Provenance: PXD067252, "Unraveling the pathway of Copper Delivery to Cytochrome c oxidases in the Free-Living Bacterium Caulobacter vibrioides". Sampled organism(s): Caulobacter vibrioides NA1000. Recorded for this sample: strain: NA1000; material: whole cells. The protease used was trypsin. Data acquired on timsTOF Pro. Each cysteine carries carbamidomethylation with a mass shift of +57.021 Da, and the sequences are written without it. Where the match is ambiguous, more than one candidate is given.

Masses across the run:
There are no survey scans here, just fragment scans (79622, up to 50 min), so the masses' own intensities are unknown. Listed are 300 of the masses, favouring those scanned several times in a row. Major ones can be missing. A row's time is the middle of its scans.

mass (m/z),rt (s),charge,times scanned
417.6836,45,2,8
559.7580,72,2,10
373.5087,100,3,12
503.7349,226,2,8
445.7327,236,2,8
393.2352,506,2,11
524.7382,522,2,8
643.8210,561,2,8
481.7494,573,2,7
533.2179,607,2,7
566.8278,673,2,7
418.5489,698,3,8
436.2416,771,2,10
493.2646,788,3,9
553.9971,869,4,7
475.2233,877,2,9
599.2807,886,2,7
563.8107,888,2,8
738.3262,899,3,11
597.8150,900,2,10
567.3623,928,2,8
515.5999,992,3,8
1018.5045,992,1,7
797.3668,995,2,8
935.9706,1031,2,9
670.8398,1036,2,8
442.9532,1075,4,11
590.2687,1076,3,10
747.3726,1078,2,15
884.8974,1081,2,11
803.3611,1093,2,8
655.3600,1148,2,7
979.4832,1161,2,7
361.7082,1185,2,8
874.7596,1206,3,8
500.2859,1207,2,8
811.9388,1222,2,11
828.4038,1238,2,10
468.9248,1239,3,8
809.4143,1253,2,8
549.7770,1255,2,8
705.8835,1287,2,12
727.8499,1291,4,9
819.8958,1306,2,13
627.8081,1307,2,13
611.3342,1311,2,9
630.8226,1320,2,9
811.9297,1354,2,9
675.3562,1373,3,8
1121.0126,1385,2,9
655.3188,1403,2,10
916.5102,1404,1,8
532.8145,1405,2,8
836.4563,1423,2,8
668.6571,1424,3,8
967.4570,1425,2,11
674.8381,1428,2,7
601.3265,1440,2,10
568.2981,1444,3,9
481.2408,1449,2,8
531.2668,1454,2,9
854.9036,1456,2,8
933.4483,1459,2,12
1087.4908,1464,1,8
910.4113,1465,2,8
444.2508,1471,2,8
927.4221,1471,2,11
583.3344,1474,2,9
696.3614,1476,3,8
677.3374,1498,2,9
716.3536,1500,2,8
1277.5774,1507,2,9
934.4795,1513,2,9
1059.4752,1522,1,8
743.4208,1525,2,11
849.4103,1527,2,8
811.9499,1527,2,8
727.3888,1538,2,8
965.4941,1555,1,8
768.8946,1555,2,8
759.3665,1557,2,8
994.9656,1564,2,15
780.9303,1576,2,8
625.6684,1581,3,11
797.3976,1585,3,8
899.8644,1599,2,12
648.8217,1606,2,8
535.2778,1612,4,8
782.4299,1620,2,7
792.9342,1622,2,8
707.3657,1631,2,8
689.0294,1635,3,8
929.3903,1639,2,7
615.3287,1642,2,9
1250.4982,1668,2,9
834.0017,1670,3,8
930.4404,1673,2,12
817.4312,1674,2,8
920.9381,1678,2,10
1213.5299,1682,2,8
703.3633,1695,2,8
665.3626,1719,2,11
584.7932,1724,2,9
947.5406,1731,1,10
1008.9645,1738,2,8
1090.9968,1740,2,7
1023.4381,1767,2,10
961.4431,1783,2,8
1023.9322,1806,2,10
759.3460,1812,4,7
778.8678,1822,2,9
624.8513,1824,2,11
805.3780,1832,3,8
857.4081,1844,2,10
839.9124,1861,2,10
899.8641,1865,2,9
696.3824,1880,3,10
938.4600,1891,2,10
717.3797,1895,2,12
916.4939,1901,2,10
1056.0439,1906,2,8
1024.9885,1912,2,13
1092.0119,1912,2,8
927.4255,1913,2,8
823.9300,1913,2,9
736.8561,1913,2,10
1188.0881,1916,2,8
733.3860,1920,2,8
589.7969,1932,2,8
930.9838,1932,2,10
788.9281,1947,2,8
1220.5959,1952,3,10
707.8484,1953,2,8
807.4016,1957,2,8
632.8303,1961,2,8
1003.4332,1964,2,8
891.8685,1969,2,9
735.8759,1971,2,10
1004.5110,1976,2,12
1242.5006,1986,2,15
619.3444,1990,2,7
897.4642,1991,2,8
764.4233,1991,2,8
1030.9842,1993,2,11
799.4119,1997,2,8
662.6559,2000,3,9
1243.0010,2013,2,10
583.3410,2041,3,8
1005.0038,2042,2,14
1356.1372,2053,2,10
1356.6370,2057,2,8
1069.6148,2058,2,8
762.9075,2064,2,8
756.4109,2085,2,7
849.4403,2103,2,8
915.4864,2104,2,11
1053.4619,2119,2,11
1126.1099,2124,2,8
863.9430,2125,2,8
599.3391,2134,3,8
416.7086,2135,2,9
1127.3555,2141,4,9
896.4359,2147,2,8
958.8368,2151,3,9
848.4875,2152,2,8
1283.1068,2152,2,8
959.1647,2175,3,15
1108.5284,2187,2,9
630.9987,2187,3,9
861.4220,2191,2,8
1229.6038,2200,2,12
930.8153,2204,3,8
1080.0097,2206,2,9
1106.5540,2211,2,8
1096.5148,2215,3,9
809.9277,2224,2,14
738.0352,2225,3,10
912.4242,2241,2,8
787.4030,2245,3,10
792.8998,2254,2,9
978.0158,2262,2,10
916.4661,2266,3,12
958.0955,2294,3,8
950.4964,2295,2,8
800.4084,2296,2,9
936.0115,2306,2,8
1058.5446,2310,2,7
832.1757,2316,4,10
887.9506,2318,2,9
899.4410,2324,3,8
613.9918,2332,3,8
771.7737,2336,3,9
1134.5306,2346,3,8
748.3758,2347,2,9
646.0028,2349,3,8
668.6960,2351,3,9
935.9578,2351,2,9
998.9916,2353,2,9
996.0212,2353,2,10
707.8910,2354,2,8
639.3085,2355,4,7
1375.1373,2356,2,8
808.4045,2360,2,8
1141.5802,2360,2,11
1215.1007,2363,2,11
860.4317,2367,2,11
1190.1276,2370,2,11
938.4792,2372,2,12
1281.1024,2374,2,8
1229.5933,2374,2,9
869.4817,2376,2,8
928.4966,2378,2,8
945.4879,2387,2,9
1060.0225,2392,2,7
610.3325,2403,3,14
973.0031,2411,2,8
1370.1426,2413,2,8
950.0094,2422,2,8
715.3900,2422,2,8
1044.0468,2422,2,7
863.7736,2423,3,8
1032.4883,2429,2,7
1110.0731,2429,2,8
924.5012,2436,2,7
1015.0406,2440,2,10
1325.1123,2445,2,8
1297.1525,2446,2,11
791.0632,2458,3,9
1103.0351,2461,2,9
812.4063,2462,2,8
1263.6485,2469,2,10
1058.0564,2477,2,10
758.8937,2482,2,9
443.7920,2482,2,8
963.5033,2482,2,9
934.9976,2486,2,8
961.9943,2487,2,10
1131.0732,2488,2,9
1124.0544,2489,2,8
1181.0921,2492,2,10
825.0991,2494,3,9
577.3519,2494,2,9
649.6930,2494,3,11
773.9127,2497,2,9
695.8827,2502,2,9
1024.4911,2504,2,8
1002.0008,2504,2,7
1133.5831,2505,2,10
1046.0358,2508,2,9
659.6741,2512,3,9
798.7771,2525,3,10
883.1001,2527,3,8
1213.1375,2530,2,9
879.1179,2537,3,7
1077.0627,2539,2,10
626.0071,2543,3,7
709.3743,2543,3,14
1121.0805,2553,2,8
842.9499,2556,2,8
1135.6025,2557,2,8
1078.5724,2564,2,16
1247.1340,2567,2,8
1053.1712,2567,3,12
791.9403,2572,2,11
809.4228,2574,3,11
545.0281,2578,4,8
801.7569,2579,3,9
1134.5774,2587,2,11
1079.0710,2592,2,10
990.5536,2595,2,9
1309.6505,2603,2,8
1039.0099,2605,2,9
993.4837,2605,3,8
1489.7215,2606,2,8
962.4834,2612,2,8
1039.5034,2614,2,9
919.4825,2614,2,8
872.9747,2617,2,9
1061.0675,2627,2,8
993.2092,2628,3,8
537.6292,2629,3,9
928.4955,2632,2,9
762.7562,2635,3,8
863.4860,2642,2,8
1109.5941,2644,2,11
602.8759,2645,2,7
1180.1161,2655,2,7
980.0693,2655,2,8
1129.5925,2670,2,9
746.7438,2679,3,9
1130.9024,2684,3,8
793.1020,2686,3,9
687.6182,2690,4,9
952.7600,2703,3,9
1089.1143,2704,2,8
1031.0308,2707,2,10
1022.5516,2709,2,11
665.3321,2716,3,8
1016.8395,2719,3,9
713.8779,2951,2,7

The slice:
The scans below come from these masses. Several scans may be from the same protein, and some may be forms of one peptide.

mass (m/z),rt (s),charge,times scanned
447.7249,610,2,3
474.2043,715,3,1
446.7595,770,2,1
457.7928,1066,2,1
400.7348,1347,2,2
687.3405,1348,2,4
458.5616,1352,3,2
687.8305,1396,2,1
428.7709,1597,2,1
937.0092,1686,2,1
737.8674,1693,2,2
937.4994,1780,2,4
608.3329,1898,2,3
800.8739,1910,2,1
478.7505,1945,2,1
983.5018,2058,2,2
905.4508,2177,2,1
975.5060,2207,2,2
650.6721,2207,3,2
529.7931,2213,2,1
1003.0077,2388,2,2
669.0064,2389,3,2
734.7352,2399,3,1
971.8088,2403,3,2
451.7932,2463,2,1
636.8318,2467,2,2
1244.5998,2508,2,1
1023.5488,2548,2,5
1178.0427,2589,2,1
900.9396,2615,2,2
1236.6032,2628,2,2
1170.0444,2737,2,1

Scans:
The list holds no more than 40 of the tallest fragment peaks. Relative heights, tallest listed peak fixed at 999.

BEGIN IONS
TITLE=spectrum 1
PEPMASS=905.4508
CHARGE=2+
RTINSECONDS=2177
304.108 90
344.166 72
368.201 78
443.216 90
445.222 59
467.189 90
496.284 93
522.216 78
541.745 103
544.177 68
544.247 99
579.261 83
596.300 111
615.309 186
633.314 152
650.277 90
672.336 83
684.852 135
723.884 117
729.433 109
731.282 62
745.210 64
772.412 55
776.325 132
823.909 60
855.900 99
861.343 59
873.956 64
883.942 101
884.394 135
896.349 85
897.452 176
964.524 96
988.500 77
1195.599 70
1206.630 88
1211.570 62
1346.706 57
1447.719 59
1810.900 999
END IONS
Hits:
#1 VPM[Oxidation]TVAGYQTLDEELK | fairly confident, 90%
Explained peaks:
- b3, 344.166
- b6, 615.309
- y5, 633.314
- b7, 672.336
- y15 2+, 855.900
- y10, 1195.599

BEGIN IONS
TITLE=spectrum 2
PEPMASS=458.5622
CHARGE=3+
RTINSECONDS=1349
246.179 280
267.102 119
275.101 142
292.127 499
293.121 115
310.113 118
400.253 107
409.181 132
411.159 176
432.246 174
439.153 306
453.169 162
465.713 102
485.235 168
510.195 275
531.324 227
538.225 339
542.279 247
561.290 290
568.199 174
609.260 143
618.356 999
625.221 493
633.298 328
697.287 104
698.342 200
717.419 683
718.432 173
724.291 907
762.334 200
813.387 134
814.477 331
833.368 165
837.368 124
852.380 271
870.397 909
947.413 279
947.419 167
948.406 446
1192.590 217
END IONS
Hits:
#1 YQIVGDHEADVK | confident, 99%
Explained peaks:
- y2, 246.179
- b2-NH3, 275.101
- b2, 292.127
- int. GDH, 310.113
- int. VGDH, 409.181
- y4, 432.246
- int. GDHE, 439.153
- int. DHEA, 453.169
- y9 2+, 485.235
- y5, 561.290
- y6, 698.342
- b7, 813.387
- y8-H2O, 852.380
- y8, 870.397
- y11-H2O, 1192.590
Apparently also in the isolation window: TPVSVSAVR (2+), giving y5 531.324, y6 618.356, y7 717.419, y8 814.477

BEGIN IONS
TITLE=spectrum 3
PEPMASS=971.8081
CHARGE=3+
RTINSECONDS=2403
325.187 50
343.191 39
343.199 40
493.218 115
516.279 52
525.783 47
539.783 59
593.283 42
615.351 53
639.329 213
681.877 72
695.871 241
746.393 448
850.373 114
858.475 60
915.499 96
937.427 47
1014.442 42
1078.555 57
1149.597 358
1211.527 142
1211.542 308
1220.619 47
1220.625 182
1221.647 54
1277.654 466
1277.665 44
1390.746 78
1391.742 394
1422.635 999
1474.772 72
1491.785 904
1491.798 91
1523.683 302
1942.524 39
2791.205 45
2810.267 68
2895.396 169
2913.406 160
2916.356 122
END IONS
Hits:
#1 VPGVYVTAAGYAAGITPNPTYEEVCTGR | tentative, 60%
#2 PVGVYVTAAGYAAGITPNPTYEEVCTGR | doubtful, 30%
Two adjacent residues could be the other way round.
Explained peaks (best match):
- int. VTAA, 343.199
- y4, 493.218
- b5, 516.279
- b6, 615.351
- y7, 850.373
- b9, 858.475
- b10, 915.499
- b11, 1078.555
- b12, 1149.597
- y10, 1211.542
- b13, 1220.625
- b14, 1277.654
- b15, 1390.746
- y12, 1422.635
- b16, 1491.785
- y13, 1523.683
- parent, 2913.406

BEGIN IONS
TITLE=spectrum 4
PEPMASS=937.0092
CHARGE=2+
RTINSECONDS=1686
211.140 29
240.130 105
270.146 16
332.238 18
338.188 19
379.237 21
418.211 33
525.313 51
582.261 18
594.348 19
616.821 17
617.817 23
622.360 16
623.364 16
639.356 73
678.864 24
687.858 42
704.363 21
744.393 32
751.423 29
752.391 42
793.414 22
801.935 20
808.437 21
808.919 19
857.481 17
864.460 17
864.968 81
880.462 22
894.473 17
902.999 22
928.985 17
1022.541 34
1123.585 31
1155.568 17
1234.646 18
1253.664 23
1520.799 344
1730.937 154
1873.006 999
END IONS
Hits:
#1 AAPIPTAQTHFVNGHALK | fairly confident, 90%
Explained peaks:
- b3, 240.130
- int. PTA, 270.146
- y5, 525.313
- y11-NH3 2+, 617.817
- b7, 622.360
- y6, 639.356
- y14-NH3 2+, 752.391
- y15-H2O 2+, 808.437
- y15-NH3 2+, 808.919
- y9, 1022.541
- y10, 1123.585
- b12, 1234.646
- y14, 1520.799
- y16, 1730.937
- parent, 1873.006

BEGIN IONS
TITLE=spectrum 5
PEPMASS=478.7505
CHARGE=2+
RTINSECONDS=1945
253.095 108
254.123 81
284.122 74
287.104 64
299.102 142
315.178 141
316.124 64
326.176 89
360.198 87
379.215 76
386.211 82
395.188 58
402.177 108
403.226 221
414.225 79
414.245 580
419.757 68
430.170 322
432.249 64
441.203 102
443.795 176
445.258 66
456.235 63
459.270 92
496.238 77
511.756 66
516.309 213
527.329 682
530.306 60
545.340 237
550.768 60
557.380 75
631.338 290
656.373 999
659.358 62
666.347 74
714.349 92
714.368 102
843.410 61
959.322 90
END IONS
Hits: none found

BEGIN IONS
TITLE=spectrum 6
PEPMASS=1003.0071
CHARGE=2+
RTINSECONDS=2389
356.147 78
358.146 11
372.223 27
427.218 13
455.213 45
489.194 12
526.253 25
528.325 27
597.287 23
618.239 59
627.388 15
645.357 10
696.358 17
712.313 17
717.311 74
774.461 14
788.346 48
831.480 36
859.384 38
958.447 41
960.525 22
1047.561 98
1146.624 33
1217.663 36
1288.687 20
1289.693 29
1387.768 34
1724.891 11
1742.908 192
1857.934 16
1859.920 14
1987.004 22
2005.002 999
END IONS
Hits:
#1 FDPEEVAAVSEGFVRPGAK | confident, 99%
Explained peaks:
- int. PEE, 356.147
- y4, 372.223
- int. PEEV, 455.213
- b4, 489.194
- int. PEEVA, 526.253
- y5, 528.325
- int. PEEVAA, 597.287
- b5, 618.239
- y6, 627.388
- b6, 717.311
- y7, 774.461
- b7, 788.346
- y8, 831.480
- b8, 859.384
- b9, 958.447
- y9, 960.525
- y10, 1047.561
- y11, 1146.624
- y12, 1217.663
- y13, 1288.687
- y13 isotope, 1289.693
- y14, 1387.768
- y17-H2O, 1724.891
- y17, 1742.908
- y18, 1857.934
- parent, 2005.002

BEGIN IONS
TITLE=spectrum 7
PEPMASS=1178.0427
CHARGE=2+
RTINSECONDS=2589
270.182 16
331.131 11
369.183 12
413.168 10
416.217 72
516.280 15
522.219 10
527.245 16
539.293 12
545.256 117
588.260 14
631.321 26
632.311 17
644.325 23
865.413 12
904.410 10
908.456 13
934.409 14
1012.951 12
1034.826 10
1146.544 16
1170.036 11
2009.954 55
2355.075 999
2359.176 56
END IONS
Hits:
#1 IGVVM[Oxidation]DSFSAEEVAEMVEPDGK | fairly confident, 90%
Explained peaks:
- b3, 270.182
- y4, 416.217
- b5, 516.280
- y5-H2O, 527.245
- y5, 545.256
- b6, 631.321
- y6, 644.325
- b8, 865.413
- y8, 904.410
- parent, 2355.075

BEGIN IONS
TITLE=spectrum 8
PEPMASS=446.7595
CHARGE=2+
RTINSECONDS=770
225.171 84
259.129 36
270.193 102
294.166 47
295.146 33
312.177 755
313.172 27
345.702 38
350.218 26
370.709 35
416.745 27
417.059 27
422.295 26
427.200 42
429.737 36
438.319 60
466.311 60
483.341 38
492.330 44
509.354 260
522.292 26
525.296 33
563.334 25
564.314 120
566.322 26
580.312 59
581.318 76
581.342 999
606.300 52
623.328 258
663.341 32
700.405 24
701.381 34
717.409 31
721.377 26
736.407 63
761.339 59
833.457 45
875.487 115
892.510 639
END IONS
Hits:
#1 RLPVDHR | confident, 98%
Explained peaks:
- b2, 270.193
- y2-H2O, 294.166
- y2-NH3, 295.146
- y2, 312.177
- b3-NH3, 350.218
- y3, 427.200
- a4, 438.319
- b4, 466.311
- b5-H2O, 563.334
- b5-NH3, 564.314
- b5, 581.342
- y5-NH3, 606.300
- y5, 623.328
- b6-NH3, 701.381
- y6, 736.407
- parent, 892.510

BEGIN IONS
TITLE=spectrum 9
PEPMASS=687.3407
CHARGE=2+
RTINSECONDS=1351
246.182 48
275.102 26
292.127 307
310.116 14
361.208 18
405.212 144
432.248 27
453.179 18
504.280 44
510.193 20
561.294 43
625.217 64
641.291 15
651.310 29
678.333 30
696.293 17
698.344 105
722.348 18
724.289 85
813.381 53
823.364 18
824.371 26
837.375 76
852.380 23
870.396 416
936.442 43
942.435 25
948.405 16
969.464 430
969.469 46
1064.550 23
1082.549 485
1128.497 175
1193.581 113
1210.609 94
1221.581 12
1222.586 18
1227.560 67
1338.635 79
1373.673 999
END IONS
Same neutral mass as scan 2, in a different charge state and at about the same time. The peaks in common include scan 2's b2, b7, y2, y4, y6 and y8.
Hits:
#1 YQIVGDHEADVK | confident, 99%
Explained peaks:
- y2, 246.182
- b2-NH3, 275.102
- b2, 292.127
- int. GDH, 310.116
- y3, 361.208
- b3, 405.212
- y4, 432.248
- b4, 504.280
- b5, 561.294
- parent-H2O 2+, 678.333
- y6, 698.344
- b7, 813.381
- y8-H2O, 852.380
- y8, 870.396
- b8, 942.435
- y9, 969.464
- y10-H2O, 1064.550
- y10, 1082.549
- b10, 1128.497
- y11-NH3, 1193.581
- y11, 1210.609
- b11, 1227.560
- parent, 1373.673

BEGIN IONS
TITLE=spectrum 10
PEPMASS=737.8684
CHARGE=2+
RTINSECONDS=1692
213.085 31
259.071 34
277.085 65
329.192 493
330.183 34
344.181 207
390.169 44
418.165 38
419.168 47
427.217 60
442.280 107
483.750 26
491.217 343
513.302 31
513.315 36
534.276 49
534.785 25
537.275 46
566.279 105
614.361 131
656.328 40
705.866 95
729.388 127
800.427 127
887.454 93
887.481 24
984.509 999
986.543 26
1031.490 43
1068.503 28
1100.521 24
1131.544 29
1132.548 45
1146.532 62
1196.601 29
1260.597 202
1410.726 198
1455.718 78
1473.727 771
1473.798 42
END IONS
Hits:
#1 TLEM[Oxidation]PSADTALPGR | confident, 99%
Explained peaks:
- int. EM[Oxidation], 277.085
- y3, 329.192
- b3, 344.181
- int. LEM[Oxidation], 390.169
- b4-CH4SO, 427.217
- y4, 442.280
- y10-H2O 2+, 483.750
- b4, 491.217
- y5, 513.315
- y11-CH4SO 2+, 534.276
- y11 2+, 566.279
- y6, 614.361
- parent-CH4SO 2+, 705.866
- y7, 729.388
- y8, 800.427
- y9, 887.454
- y10, 984.509
- y11, 1131.544
- b11, 1146.532
- y12, 1260.597

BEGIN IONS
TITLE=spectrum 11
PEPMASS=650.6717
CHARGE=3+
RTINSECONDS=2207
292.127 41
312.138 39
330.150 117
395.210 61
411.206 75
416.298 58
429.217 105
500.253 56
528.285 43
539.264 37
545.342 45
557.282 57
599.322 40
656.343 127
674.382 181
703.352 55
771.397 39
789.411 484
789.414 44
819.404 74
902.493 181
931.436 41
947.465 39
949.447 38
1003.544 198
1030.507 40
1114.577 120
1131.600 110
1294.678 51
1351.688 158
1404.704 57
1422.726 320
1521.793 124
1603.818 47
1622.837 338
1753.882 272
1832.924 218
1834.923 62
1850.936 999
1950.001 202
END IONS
Hits:
#1 VPMTVAGYQTLDEELKR | confident, 99%
Explained peaks:
- int. YQ, 292.127
- int. PMT-H2O, 312.138
- int. PMT, 330.150
- y6 2+, 395.210
- b4-H2O, 411.206
- y3, 416.298
- b4, 429.217
- int. PMTVA, 500.253
- b5, 528.285
- y4, 545.342
- b6, 599.322
- b7, 656.343
- y5, 674.382
- y12-NH3 2+, 703.352
- y6-H2O, 771.397
- y6, 789.411
- b8, 819.404
- y7, 902.493
- b9, 947.465
- y8, 1003.544
- b10-H2O, 1030.507
- y9-NH3, 1114.577
- y9, 1131.600
- y11, 1351.688
- y12-H2O, 1404.704
- y12, 1422.726
- y13, 1521.793
- y14, 1622.837
- y15, 1753.882
- y16-H2O, 1832.924
- y16, 1850.936
- parent, 1950.001

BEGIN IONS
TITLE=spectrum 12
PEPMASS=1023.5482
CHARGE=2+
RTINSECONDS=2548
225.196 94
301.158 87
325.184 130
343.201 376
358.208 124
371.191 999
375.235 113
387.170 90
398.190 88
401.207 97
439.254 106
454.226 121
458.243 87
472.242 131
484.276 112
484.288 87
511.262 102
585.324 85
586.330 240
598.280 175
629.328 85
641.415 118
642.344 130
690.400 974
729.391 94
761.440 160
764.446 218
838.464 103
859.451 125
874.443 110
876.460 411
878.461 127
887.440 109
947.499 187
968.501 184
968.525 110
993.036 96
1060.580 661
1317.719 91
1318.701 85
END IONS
Hits:
#1 ADAIITGSGTVLADAPAFTVR | confident, 99%
Explained peaks:
- a4, 343.201
- y3-NH3, 358.208
- b4, 371.191
- y3, 375.235
- b5, 484.276
- b6, 585.324
- b7, 642.344
- y6, 690.400
- b8, 729.391
- y7, 761.440
- y17 2+, 838.464
- a10, 859.451
- y8, 876.460
- b10, 887.440
- y9, 947.499
- b11-H2O, 968.501
- y10, 1060.580
- y13, 1317.719

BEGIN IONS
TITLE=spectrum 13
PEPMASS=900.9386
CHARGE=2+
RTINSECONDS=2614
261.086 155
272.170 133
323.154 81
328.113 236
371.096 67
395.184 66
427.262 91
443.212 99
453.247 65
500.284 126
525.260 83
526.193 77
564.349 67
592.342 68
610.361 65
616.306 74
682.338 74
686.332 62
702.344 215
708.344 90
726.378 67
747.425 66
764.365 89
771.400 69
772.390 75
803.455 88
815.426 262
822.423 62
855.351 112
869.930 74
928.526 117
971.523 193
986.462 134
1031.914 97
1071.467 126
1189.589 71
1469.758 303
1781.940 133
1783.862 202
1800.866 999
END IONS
Hits:
#1 EMAPDDLTILSDDLPR | fairly confident, 90%
Explained peaks:
- b2, 261.086
- y2, 272.170
- int. PDD, 328.113
- y4, 500.284
- b5-H2O, 526.193
- y6, 702.344
- y13-H2O 2+, 726.378
- y7, 815.426
- b8-H2O, 855.351
- y8, 928.526
- b9, 986.462
- y13, 1469.758
- parent, 1800.866

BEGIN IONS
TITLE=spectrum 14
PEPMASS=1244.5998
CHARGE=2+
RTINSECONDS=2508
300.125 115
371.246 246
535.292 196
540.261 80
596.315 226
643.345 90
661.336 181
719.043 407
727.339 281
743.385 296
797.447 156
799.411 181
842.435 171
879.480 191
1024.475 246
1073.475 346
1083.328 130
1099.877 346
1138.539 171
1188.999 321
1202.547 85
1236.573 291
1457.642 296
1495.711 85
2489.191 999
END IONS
Hits:
#1 TLNNAFVVIDEAQNCTYM[Oxidation]QLK | tentative, 60%
Explained peaks:
- y4, 535.292
- b6, 661.336
- b7-NH3, 743.385
- y6, 799.411
- b8-NH3, 842.435
- y8, 1073.475

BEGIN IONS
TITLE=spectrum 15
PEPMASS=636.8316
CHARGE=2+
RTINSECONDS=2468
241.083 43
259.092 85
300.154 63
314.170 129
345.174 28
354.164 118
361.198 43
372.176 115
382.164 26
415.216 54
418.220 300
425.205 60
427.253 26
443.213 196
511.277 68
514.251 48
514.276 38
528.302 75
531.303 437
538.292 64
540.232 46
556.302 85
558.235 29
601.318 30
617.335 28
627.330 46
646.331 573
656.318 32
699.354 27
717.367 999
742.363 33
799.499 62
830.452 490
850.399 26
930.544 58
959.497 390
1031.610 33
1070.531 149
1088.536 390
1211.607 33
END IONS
Hits:
#1 ALEELADLGWR | confident, 99%
Explained peaks:
- int. EE-H2O, 241.083
- int. EE, 259.092
- int. LAD, 300.154
- b3, 314.170
- int. LEE-H2O, 354.164
- y2, 361.198
- int. LEE, 372.176
- a4, 415.216
- y3, 418.220
- b4-H2O, 425.205
- b4, 443.213
- y4-NH3, 514.276
- a5, 528.302
- y4, 531.303
- b5-H2O, 538.292
- b5, 556.302
- y10 2+, 601.318
- b6, 627.330
- y5, 646.331
- y6-H2O, 699.354
- y6, 717.367
- b7, 742.363
- y7, 830.452
- y8, 959.497
- y9-H2O, 1070.531
- y9, 1088.536

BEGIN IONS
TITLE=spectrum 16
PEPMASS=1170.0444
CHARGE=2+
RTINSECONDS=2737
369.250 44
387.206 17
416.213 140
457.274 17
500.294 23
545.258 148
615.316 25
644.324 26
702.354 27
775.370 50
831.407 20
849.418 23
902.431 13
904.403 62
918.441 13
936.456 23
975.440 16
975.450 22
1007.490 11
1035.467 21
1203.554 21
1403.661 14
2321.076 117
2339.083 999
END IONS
Compared with scan 7, this peptide measures about 16.00 Da lighter. Shared peaks include that scan's y4, y5, y6 and y8. Moved by the same mass: that scan's b5 to 500.294, b6 to 615.316, b8 to 849.418.
Hits:
#1 IGVVMDSFSAEEVAEMVEPDGK | confident, 99%
Explained peaks:
- b4, 369.250
- int. GVVM, 387.206
- y4, 416.213
- b5, 500.294
- y5, 545.258
- b6, 615.316
- y6, 644.324
- b7, 702.354
- y7, 775.370
- b8-H2O, 831.407
- b8, 849.418
- y8, 904.403
- b9-H2O, 918.441
- b9, 936.456
- y9, 975.450
- b10, 1007.490
- y19 2+, 1035.467
- y11, 1203.554
- y13, 1403.661
- parent, 2339.083

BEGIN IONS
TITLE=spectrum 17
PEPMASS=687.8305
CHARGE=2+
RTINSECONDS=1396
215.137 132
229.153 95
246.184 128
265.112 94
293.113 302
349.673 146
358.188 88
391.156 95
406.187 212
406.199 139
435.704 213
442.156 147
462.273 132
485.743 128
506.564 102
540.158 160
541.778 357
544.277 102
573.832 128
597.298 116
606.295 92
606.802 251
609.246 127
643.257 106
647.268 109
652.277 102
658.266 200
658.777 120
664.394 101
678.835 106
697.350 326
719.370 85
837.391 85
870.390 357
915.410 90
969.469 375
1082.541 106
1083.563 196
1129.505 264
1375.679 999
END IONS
Against scan 9, the neutral mass is about 0.98 Da heavier. Recurring here: scan 9's y2, y8, y9 and y10. Shifted by that mass: that scan's b2 to 293.113, b3 to 406.199.
Hits:
#1 YQ[Deamidated]IVGDHEADVK | confident, 99%
Explained peaks:
- y2-NH3, 229.153
- y2, 246.184
- b2, 293.113
- y6 2+, 349.673
- b3, 406.199
- y8 2+, 435.704
- y10 2+, 541.778
- b5-H2O, 544.277
- y11-H2O 2+, 597.298
- y11 2+, 606.295
- parent-H2O 2+, 678.835
- y8, 870.390
- y9, 969.469
- y10, 1082.541

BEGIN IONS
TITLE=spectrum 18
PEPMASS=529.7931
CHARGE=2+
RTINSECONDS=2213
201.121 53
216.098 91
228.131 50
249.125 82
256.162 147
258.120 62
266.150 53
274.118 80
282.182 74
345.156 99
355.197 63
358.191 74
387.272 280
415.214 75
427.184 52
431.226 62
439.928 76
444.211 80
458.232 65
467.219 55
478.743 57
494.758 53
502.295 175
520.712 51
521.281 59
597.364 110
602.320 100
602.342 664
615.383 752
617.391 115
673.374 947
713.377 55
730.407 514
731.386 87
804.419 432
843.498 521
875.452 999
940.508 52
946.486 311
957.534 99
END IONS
Hits:
#1 TNLDLDLVR | confident, 99%
Explained peaks:
- b2, 216.098
- y3, 387.272
- b4-NH3, 427.184
- b4, 444.211
- y4, 502.295
- parent-NH3 2+, 521.281
- y5-H2O, 597.364
- y5, 615.383
- y6-NH3, 713.377
- y6, 730.407
- y7, 843.498
- y8-NH3, 940.508
- y8, 957.534
Apparently also in the isolation window: LAAMAAVWAR (2+), giving y5 602.342, y6 673.374, y7 804.419, y8 875.452

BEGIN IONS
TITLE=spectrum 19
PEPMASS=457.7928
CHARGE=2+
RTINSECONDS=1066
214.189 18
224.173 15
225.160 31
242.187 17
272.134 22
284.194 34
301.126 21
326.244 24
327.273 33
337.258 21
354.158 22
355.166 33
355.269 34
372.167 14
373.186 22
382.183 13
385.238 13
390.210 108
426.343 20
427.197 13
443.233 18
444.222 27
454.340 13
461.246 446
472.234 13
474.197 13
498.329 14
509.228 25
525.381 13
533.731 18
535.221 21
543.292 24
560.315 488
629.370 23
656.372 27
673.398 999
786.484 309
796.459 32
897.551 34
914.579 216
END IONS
Hits: unassigned

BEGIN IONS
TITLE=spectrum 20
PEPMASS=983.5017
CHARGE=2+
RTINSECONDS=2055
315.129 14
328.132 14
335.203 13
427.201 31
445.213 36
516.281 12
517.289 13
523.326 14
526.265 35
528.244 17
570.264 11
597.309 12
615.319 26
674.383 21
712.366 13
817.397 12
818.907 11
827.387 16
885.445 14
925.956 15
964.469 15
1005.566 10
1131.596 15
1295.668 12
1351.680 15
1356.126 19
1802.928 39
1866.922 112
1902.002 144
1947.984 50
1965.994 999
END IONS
Against scan 11, the neutral mass is about 16.00 Da heavier. Shared peaks include scan 11's y5, y9 and y11. Shifted by that mass: that scan's b4 to 445.213, b6 to 615.319, y16 to 1866.922.
Hits:
#1 VPM[Oxidation]TVAGYQTLDEELKR | fairly confident, 90%
Explained peaks:
- b4-H2O, 427.201
- b4, 445.213
- b5-H2O, 526.265
- b6-H2O, 597.309
- b6, 615.319
- y5, 674.383
- b8-H2O, 817.397
- y15 2+, 885.445
- y9, 1131.596
- y11, 1351.680
- y16-CH4SO, 1802.928
- y16, 1866.922
- parent, 1965.994

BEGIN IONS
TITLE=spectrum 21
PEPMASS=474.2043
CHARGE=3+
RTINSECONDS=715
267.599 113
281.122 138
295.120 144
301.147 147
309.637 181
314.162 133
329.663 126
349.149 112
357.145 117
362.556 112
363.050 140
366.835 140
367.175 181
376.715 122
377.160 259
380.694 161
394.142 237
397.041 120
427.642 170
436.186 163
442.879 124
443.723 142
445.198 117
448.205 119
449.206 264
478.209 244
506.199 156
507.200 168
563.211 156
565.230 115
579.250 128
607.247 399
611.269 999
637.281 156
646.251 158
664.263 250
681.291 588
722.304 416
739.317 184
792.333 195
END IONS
Hits:
#1 EGAHETGQYDDAK | fairly confident, 90%
Explained peaks:
- int. GQY, 349.149
- b4-H2O, 377.160
- y4, 448.205
- y8 2+, 449.206
- b5-H2O, 506.199
- b6-H2O, 607.247
- y5, 611.269
- y12-H2O 2+, 637.281
- b7-H2O, 664.263
- y6-NH3, 722.304
- y6, 739.317
- b8-H2O, 792.333

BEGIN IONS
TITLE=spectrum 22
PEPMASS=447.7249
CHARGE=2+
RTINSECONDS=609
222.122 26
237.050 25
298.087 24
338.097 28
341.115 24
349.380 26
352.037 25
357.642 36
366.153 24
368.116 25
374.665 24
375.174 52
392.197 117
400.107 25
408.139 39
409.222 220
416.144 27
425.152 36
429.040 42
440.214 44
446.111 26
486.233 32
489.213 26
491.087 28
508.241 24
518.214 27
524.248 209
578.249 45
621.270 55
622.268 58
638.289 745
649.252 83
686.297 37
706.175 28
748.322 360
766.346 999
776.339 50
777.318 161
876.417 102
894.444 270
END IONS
Hits:
#1 KQNDFSR | confident, 99%
Explained peaks:
- y3-NH3, 392.197
- y3, 409.222
- b4, 486.233
- y4, 524.248
- y5-NH3, 621.270
- y5, 638.289
- y6, 766.346
- parent, 894.444

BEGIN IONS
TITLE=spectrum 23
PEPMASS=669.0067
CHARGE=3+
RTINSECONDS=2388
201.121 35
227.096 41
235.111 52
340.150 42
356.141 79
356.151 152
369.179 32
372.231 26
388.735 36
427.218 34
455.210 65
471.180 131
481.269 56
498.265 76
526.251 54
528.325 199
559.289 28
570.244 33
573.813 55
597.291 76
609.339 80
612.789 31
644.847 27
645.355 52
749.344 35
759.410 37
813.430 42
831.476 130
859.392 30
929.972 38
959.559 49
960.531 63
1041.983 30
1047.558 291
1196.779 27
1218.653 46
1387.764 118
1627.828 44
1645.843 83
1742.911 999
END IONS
The same neutral mass as scan 6, in a different charge state and at about the same time. The peaks in common include scan 6's b8, y4, y5, y8, y9, y10, y14 and y17.
Hits:
#1 FDPEEVAAVSEGFVRPGAK | confident, 99%
Explained peaks:
- y2-NH3, 201.121
- a2, 235.111
- y4, 372.231
- int. PEEV, 455.210
- b4-H2O, 471.180
- int. PEEVA, 526.251
- y5, 528.325
- y11 2+, 573.813
- int. PEEVAA, 597.291
- y12 2+, 609.339
- y13 2+, 644.847
- y8, 831.476
- b8, 859.392
- y9, 960.531
- y10, 1047.558
- y14, 1387.764
- y16-H2O, 1627.828
- y16, 1645.843
- y17, 1742.911

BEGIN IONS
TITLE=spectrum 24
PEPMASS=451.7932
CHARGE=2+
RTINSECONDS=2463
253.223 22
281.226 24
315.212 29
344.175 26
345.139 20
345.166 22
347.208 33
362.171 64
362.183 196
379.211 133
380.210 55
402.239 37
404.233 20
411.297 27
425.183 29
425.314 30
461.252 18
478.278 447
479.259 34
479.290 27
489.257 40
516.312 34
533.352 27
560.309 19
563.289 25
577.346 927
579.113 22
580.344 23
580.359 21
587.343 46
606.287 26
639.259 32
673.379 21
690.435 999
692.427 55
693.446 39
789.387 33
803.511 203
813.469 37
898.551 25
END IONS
Hits:
#1 VLLVVFGR | confident, 99%
Explained peaks:
- y3-NH3, 362.183
- y3, 379.211
- b4, 425.314
- y4-NH3, 461.252
- y4, 478.278
- y5-NH3, 560.309
- y5, 577.346
- y6, 690.435
- y7, 803.511

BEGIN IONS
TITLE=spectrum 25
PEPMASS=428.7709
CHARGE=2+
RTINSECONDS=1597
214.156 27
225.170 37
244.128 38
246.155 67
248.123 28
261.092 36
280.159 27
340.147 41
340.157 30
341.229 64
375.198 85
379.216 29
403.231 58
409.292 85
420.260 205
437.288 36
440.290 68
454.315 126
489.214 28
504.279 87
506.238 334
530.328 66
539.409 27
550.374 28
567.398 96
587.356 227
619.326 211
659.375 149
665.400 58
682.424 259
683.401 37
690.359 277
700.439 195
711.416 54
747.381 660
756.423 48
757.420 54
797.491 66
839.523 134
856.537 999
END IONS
Hits:
#1 RLAILDR | confident, 99%
Explained peaks:
- b3, 341.229
- y3, 403.231
- parent-NH3 2+, 420.260
- b4-NH3, 437.288
- b4, 454.315
- b5-NH3, 550.374
- b5, 567.398
- y5, 587.356
- b6-NH3, 665.400
- b6, 682.424
- y6-NH3, 683.401
- y6, 700.439
- parent, 856.537

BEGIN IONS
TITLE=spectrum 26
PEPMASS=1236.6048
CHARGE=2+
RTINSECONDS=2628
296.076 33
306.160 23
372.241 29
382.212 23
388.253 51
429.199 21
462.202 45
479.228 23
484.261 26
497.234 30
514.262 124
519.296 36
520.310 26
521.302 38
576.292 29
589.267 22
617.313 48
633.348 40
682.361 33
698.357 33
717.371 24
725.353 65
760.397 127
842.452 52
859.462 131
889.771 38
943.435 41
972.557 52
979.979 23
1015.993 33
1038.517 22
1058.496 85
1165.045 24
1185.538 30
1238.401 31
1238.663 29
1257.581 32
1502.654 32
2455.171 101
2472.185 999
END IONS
Hits:
#1 TLNNAFVVIDEAQNCTYMQLK | fairly confident, 90%
Explained peaks:
- y3, 388.253
- int. IDEA, 429.199
- b5-NH3, 497.234
- b5, 514.262
- y4, 519.296
- y5, 682.361
- b7, 760.397
- b8-NH3, 842.452
- b8, 859.462
- y7, 943.435
- b9, 972.557
- y16 2+, 979.979
- y9, 1185.538
- parent, 2472.185

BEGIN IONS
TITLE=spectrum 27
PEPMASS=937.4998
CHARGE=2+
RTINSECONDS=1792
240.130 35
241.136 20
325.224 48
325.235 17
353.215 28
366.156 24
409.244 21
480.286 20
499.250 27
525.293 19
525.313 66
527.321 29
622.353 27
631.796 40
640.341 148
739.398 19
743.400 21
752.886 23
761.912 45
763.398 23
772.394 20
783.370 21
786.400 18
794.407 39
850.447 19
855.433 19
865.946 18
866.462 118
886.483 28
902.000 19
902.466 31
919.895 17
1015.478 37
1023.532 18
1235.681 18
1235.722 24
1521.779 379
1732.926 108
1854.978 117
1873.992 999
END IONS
Compared with scan 4, this peptide measures about 0.98 Da heavier. Shared peaks include that scan's b3, b7 and y5. Moved by the same mass: that scan's y6 to 640.341, y9 to 1023.532, y14 to 1521.779.
Hits:
#1 AAPIPTAQTHFVN[Deamidated]GHALK | confident, 98%
Explained peaks:
- b3, 240.130
- a4, 325.224
- b4, 353.215
- int. PIPT, 409.244
- int. PTAQT, 499.250
- y5, 525.313
- b7, 622.353
- y6, 640.341
- y7, 739.398
- y14-NH3 2+, 752.886
- b15 2+, 772.394
- b17-H2O 2+, 855.433
- y16 2+, 866.462
- y8, 886.483
- y9, 1023.532
- y14, 1521.779
- parent, 1873.992

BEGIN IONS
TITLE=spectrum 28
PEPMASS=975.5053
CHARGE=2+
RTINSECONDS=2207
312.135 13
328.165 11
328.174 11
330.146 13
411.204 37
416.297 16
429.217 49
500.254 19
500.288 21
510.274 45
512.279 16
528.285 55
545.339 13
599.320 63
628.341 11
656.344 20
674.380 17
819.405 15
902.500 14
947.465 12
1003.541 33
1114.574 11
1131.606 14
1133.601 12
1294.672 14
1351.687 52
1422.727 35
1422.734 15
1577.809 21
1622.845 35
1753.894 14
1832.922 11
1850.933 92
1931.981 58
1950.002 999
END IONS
The same neutral mass as scan 11, in a different charge state and at about the same time. Shared peaks include that scan's y7, y8, y9, y11, y12, y14, y15 and y16.
Hits:
#1 VPMTVAGYQTLDEELKR | confident, 99%
Explained peaks:
- int. PMT-H2O, 312.135
- b3, 328.165
- int. PMT, 330.146
- b4-H2O, 411.204
- y3, 416.297
- b4, 429.217
- int. PMTVA, 500.254
- a5, 500.288
- b5-H2O, 510.274
- b5, 528.285
- y4, 545.339
- b6, 599.320
- b7, 656.344
- y5, 674.380
- b8, 819.405
- y7, 902.500
- b9, 947.465
- y8, 1003.541
- y9-NH3, 1114.574
- y9, 1131.606
- y10, 1294.672
- y11, 1351.687
- y12, 1422.727
- y14, 1622.845
- y15, 1753.894
- y16-H2O, 1832.922
- y16, 1850.933
- parent, 1950.002

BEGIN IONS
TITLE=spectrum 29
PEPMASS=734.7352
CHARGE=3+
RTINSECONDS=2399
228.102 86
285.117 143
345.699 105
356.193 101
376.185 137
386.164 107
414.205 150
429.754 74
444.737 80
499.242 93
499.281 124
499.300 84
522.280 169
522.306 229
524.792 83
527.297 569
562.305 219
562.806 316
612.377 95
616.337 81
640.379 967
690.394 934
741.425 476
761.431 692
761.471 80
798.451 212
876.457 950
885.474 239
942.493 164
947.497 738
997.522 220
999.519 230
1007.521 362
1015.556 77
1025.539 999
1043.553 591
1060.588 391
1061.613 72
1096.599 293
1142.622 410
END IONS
Against scan 12, this peptide measures about 156.10 Da heavier. Recurring here: that scan's y6, y7, y8, y9 and y10. Shifted by that mass: scan 12's b4 to 527.297 (b5 here), b5 to 640.379 (b6 here), b6 to 741.425 (b7 here), b7 to 798.451 (b8 here), b8 to 885.474 (b9 here).
Hits:
#1 RADAIITGSGTVLADAPAFTVR | confident, 99%
Explained peaks:
- y6 2+, 345.699
- b4, 414.205
- a5, 499.300
- b11 2+, 522.280
- y4, 522.306
- b5, 527.297
- b12-H2O 2+, 562.806
- b6, 640.379
- y6, 690.394
- b7, 741.425
- y7, 761.431
- b8, 798.451
- y8, 876.457
- b9, 885.474
- b10, 942.493
- y9, 947.497
- a11, 1015.556
- b11-H2O, 1025.539
- b11, 1043.553
- y10, 1060.588
- b12, 1142.622

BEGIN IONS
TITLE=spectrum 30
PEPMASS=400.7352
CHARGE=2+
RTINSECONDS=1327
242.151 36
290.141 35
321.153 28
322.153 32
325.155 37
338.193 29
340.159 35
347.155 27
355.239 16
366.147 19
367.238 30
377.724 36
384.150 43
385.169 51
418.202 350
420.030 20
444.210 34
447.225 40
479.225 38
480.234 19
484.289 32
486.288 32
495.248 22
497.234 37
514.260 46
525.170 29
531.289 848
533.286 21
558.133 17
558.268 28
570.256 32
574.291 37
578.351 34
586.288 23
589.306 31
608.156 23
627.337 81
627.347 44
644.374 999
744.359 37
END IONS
Hits:
#1 GVILQDR | confident, 98%
Explained peaks:
- int. LQ, 242.151
- y2, 290.141
- y3, 418.202
- y4-NH3, 514.260
- y4, 531.289
- y5-NH3, 627.347
- y5, 644.374

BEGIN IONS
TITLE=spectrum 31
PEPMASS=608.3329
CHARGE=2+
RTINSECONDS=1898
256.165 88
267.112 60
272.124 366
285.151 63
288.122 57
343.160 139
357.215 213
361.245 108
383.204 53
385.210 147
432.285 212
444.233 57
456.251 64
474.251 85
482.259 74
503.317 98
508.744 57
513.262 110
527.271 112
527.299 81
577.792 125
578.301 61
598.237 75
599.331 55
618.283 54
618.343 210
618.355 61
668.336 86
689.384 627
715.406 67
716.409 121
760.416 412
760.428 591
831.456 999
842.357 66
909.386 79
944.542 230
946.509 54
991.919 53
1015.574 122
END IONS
Hits:
#1 AEALAAADAALTK | confident, 99%
Explained peaks:
- int. ALA, 256.165
- b3, 272.124
- a4, 357.215
- y3, 361.245
- b4, 385.210
- y4, 432.285
- b5, 456.251
- y5, 503.317
- parent-H2O 2+, 599.331
- y6, 618.343
- y7, 689.384
- y8, 760.416
- y9, 831.456
- y10, 944.542
- y11, 1015.574

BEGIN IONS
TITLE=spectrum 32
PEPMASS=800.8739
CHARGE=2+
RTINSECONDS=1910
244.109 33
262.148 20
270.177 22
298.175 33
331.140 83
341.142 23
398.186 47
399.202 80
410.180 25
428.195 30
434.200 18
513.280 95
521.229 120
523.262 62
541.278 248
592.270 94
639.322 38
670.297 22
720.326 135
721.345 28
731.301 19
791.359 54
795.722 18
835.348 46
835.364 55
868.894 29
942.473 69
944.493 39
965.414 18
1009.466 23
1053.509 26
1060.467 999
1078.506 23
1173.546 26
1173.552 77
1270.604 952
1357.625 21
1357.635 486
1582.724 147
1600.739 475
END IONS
Hits:
#1 GWSPLPQDGAASGDSR | confident, 99%
Explained peaks:
- b2, 244.109
- y2, 262.148
- int. SPL, 298.175
- b3, 331.140
- b4-H2O, 410.180
- b4, 428.195
- y4, 434.200
- a5, 513.280
- y5, 521.229
- b5-H2O, 523.262
- b5, 541.278
- y6, 592.270
- y8, 720.326
- y9, 835.348
- b10, 1009.466
- y11, 1060.467
- y12, 1173.552
- y13, 1270.604
- y14, 1357.635
- parent, 1600.739

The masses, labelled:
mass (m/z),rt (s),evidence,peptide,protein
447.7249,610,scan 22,KQNDFSR,23S rRNA Gm2251 methyltransferase (A0A0H3C674)
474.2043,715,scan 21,EGAHETGQYDDAK,PhoH-like protein (A0A0H3C9V0)
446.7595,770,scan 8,RLPVDHR,PhoH-like protein (A0A0H3C9V0)
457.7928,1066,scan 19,unknown,-
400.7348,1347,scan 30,GVILQDR,23S rRNA Gm2251 methyltransferase (A0A0H3C674)
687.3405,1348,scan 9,YQIVGDHEADVK,greA
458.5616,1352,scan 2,YQIVGDHEADVK,greA
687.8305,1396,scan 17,YQ[Deamidated]IVGDHEADVK,greA
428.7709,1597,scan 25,RLAILDR,Riboflavin biosynthesis protein RibD (A0A0H3C5Y7)
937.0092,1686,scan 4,AAPIPTAQTHFVNGHALK,msrA1
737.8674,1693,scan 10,TLEM[Oxidation]PSADTALPGR,msrA1
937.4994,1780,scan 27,AAPIPTAQTHFVN[Deamidated]GHALK,msrA1
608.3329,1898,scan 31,AEALAAADAALTK,malK
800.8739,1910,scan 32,GWSPLPQDGAASGDSR,PhoH-like protein (A0A0H3C9V0)
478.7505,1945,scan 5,unknown,-
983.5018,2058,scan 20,VPM[Oxidation]TVAGYQTLDEELKR,greA
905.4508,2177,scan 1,VPM[Oxidation]TVAGYQTLDEELK,greA
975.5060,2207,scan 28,VPMTVAGYQTLDEELKR,greA
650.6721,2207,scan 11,VPMTVAGYQTLDEELKR,greA
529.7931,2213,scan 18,TNLDLDLVR,cztR
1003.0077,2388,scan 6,FDPEEVAAVSEGFVRPGAK,hslO
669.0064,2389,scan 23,FDPEEVAAVSEGFVRPGAK,hslO
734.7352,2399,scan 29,RADAIITGSGTVLADAPAFTVR,Riboflavin biosynthesis protein RibD (A0A0H3C5Y7)
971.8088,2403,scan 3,VPGVYVTAAGYAAGITPNPTYEEVCTGR (uncertain),"msrA1, if the peptide is right"
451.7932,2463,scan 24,VLLVVFGR,Uncharacterized protein (A0A0H3C3P2)
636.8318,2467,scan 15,ALEELADLGWR,23S rRNA Gm2251 methyltransferase (A0A0H3C674)
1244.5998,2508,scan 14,TLNNAFVVIDEAQNCTYM[Oxidation]QLK (uncertain),"PhoH-like protein (A0A0H3C9V0), if the peptide is right"
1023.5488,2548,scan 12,ADAIITGSGTVLADAPAFTVR,Riboflavin biosynthesis protein RibD (A0A0H3C5Y7)
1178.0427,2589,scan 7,IGVVM[Oxidation]DSFSAEEVAEMVEPDGK,hslO
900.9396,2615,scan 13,EMAPDDLTILSDDLPR,cztR
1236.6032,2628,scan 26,TLNNAFVVIDEAQNCTYMQLK,PhoH-like protein (A0A0H3C9V0)
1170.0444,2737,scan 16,IGVVMDSFSAEEVAEMVEPDGK,hslO

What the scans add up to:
- Scans 1, 2, 9, 11, 17, 20 and 28: 3 peptides of Transcription elongation factor GreA (greA, B8H1V7). These scans cover residues 4-20 and 104-115 of its 157 residues.
- Scans 4, 10 and 27: 2 peptides of Peptide methionine sulfoxide reductase MsrA 1 (msrA1, Q9A9I6). These scans cover residues 7-38 of its 217 residues. Scan 3 may belong here too.
- Scans 6, 7, 16 and 23: 2 peptides of 33 kDa chaperonin (hslO, B8GYL6). These scans cover residues 102-120 and 262-283 of its 302 residues.
- Scans 8, 21, 26 and 32: 4 peptides of PhoH-like protein (CCNA_02727, A0A0H3C9V0). These scans cover residues 16-28, 31-53 and 176-196 of its 262 residues. Scan 14 may belong here too.
- Scans 12, 25 and 29: 3 peptides of Riboflavin biosynthesis protein RibD (CCNA_00929, A0A0H3C5Y7). These scans cover residues 207-228 and 239-245 of its 331 residues.
- Scans 13 and 18: 2 peptides of Transcriptional regulator CztR (cztR, A0A0H3CDL3). These scans cover residues 5-13 and 238-253 of its 301 residues.
- Scans 15, 22 and 30: 3 peptides of 23S rRNA Gm2251 methyltransferase (CCNA_01297, A0A0H3C674). These scans cover residues 26-32, 152-158 and 189-199 of its 278 residues.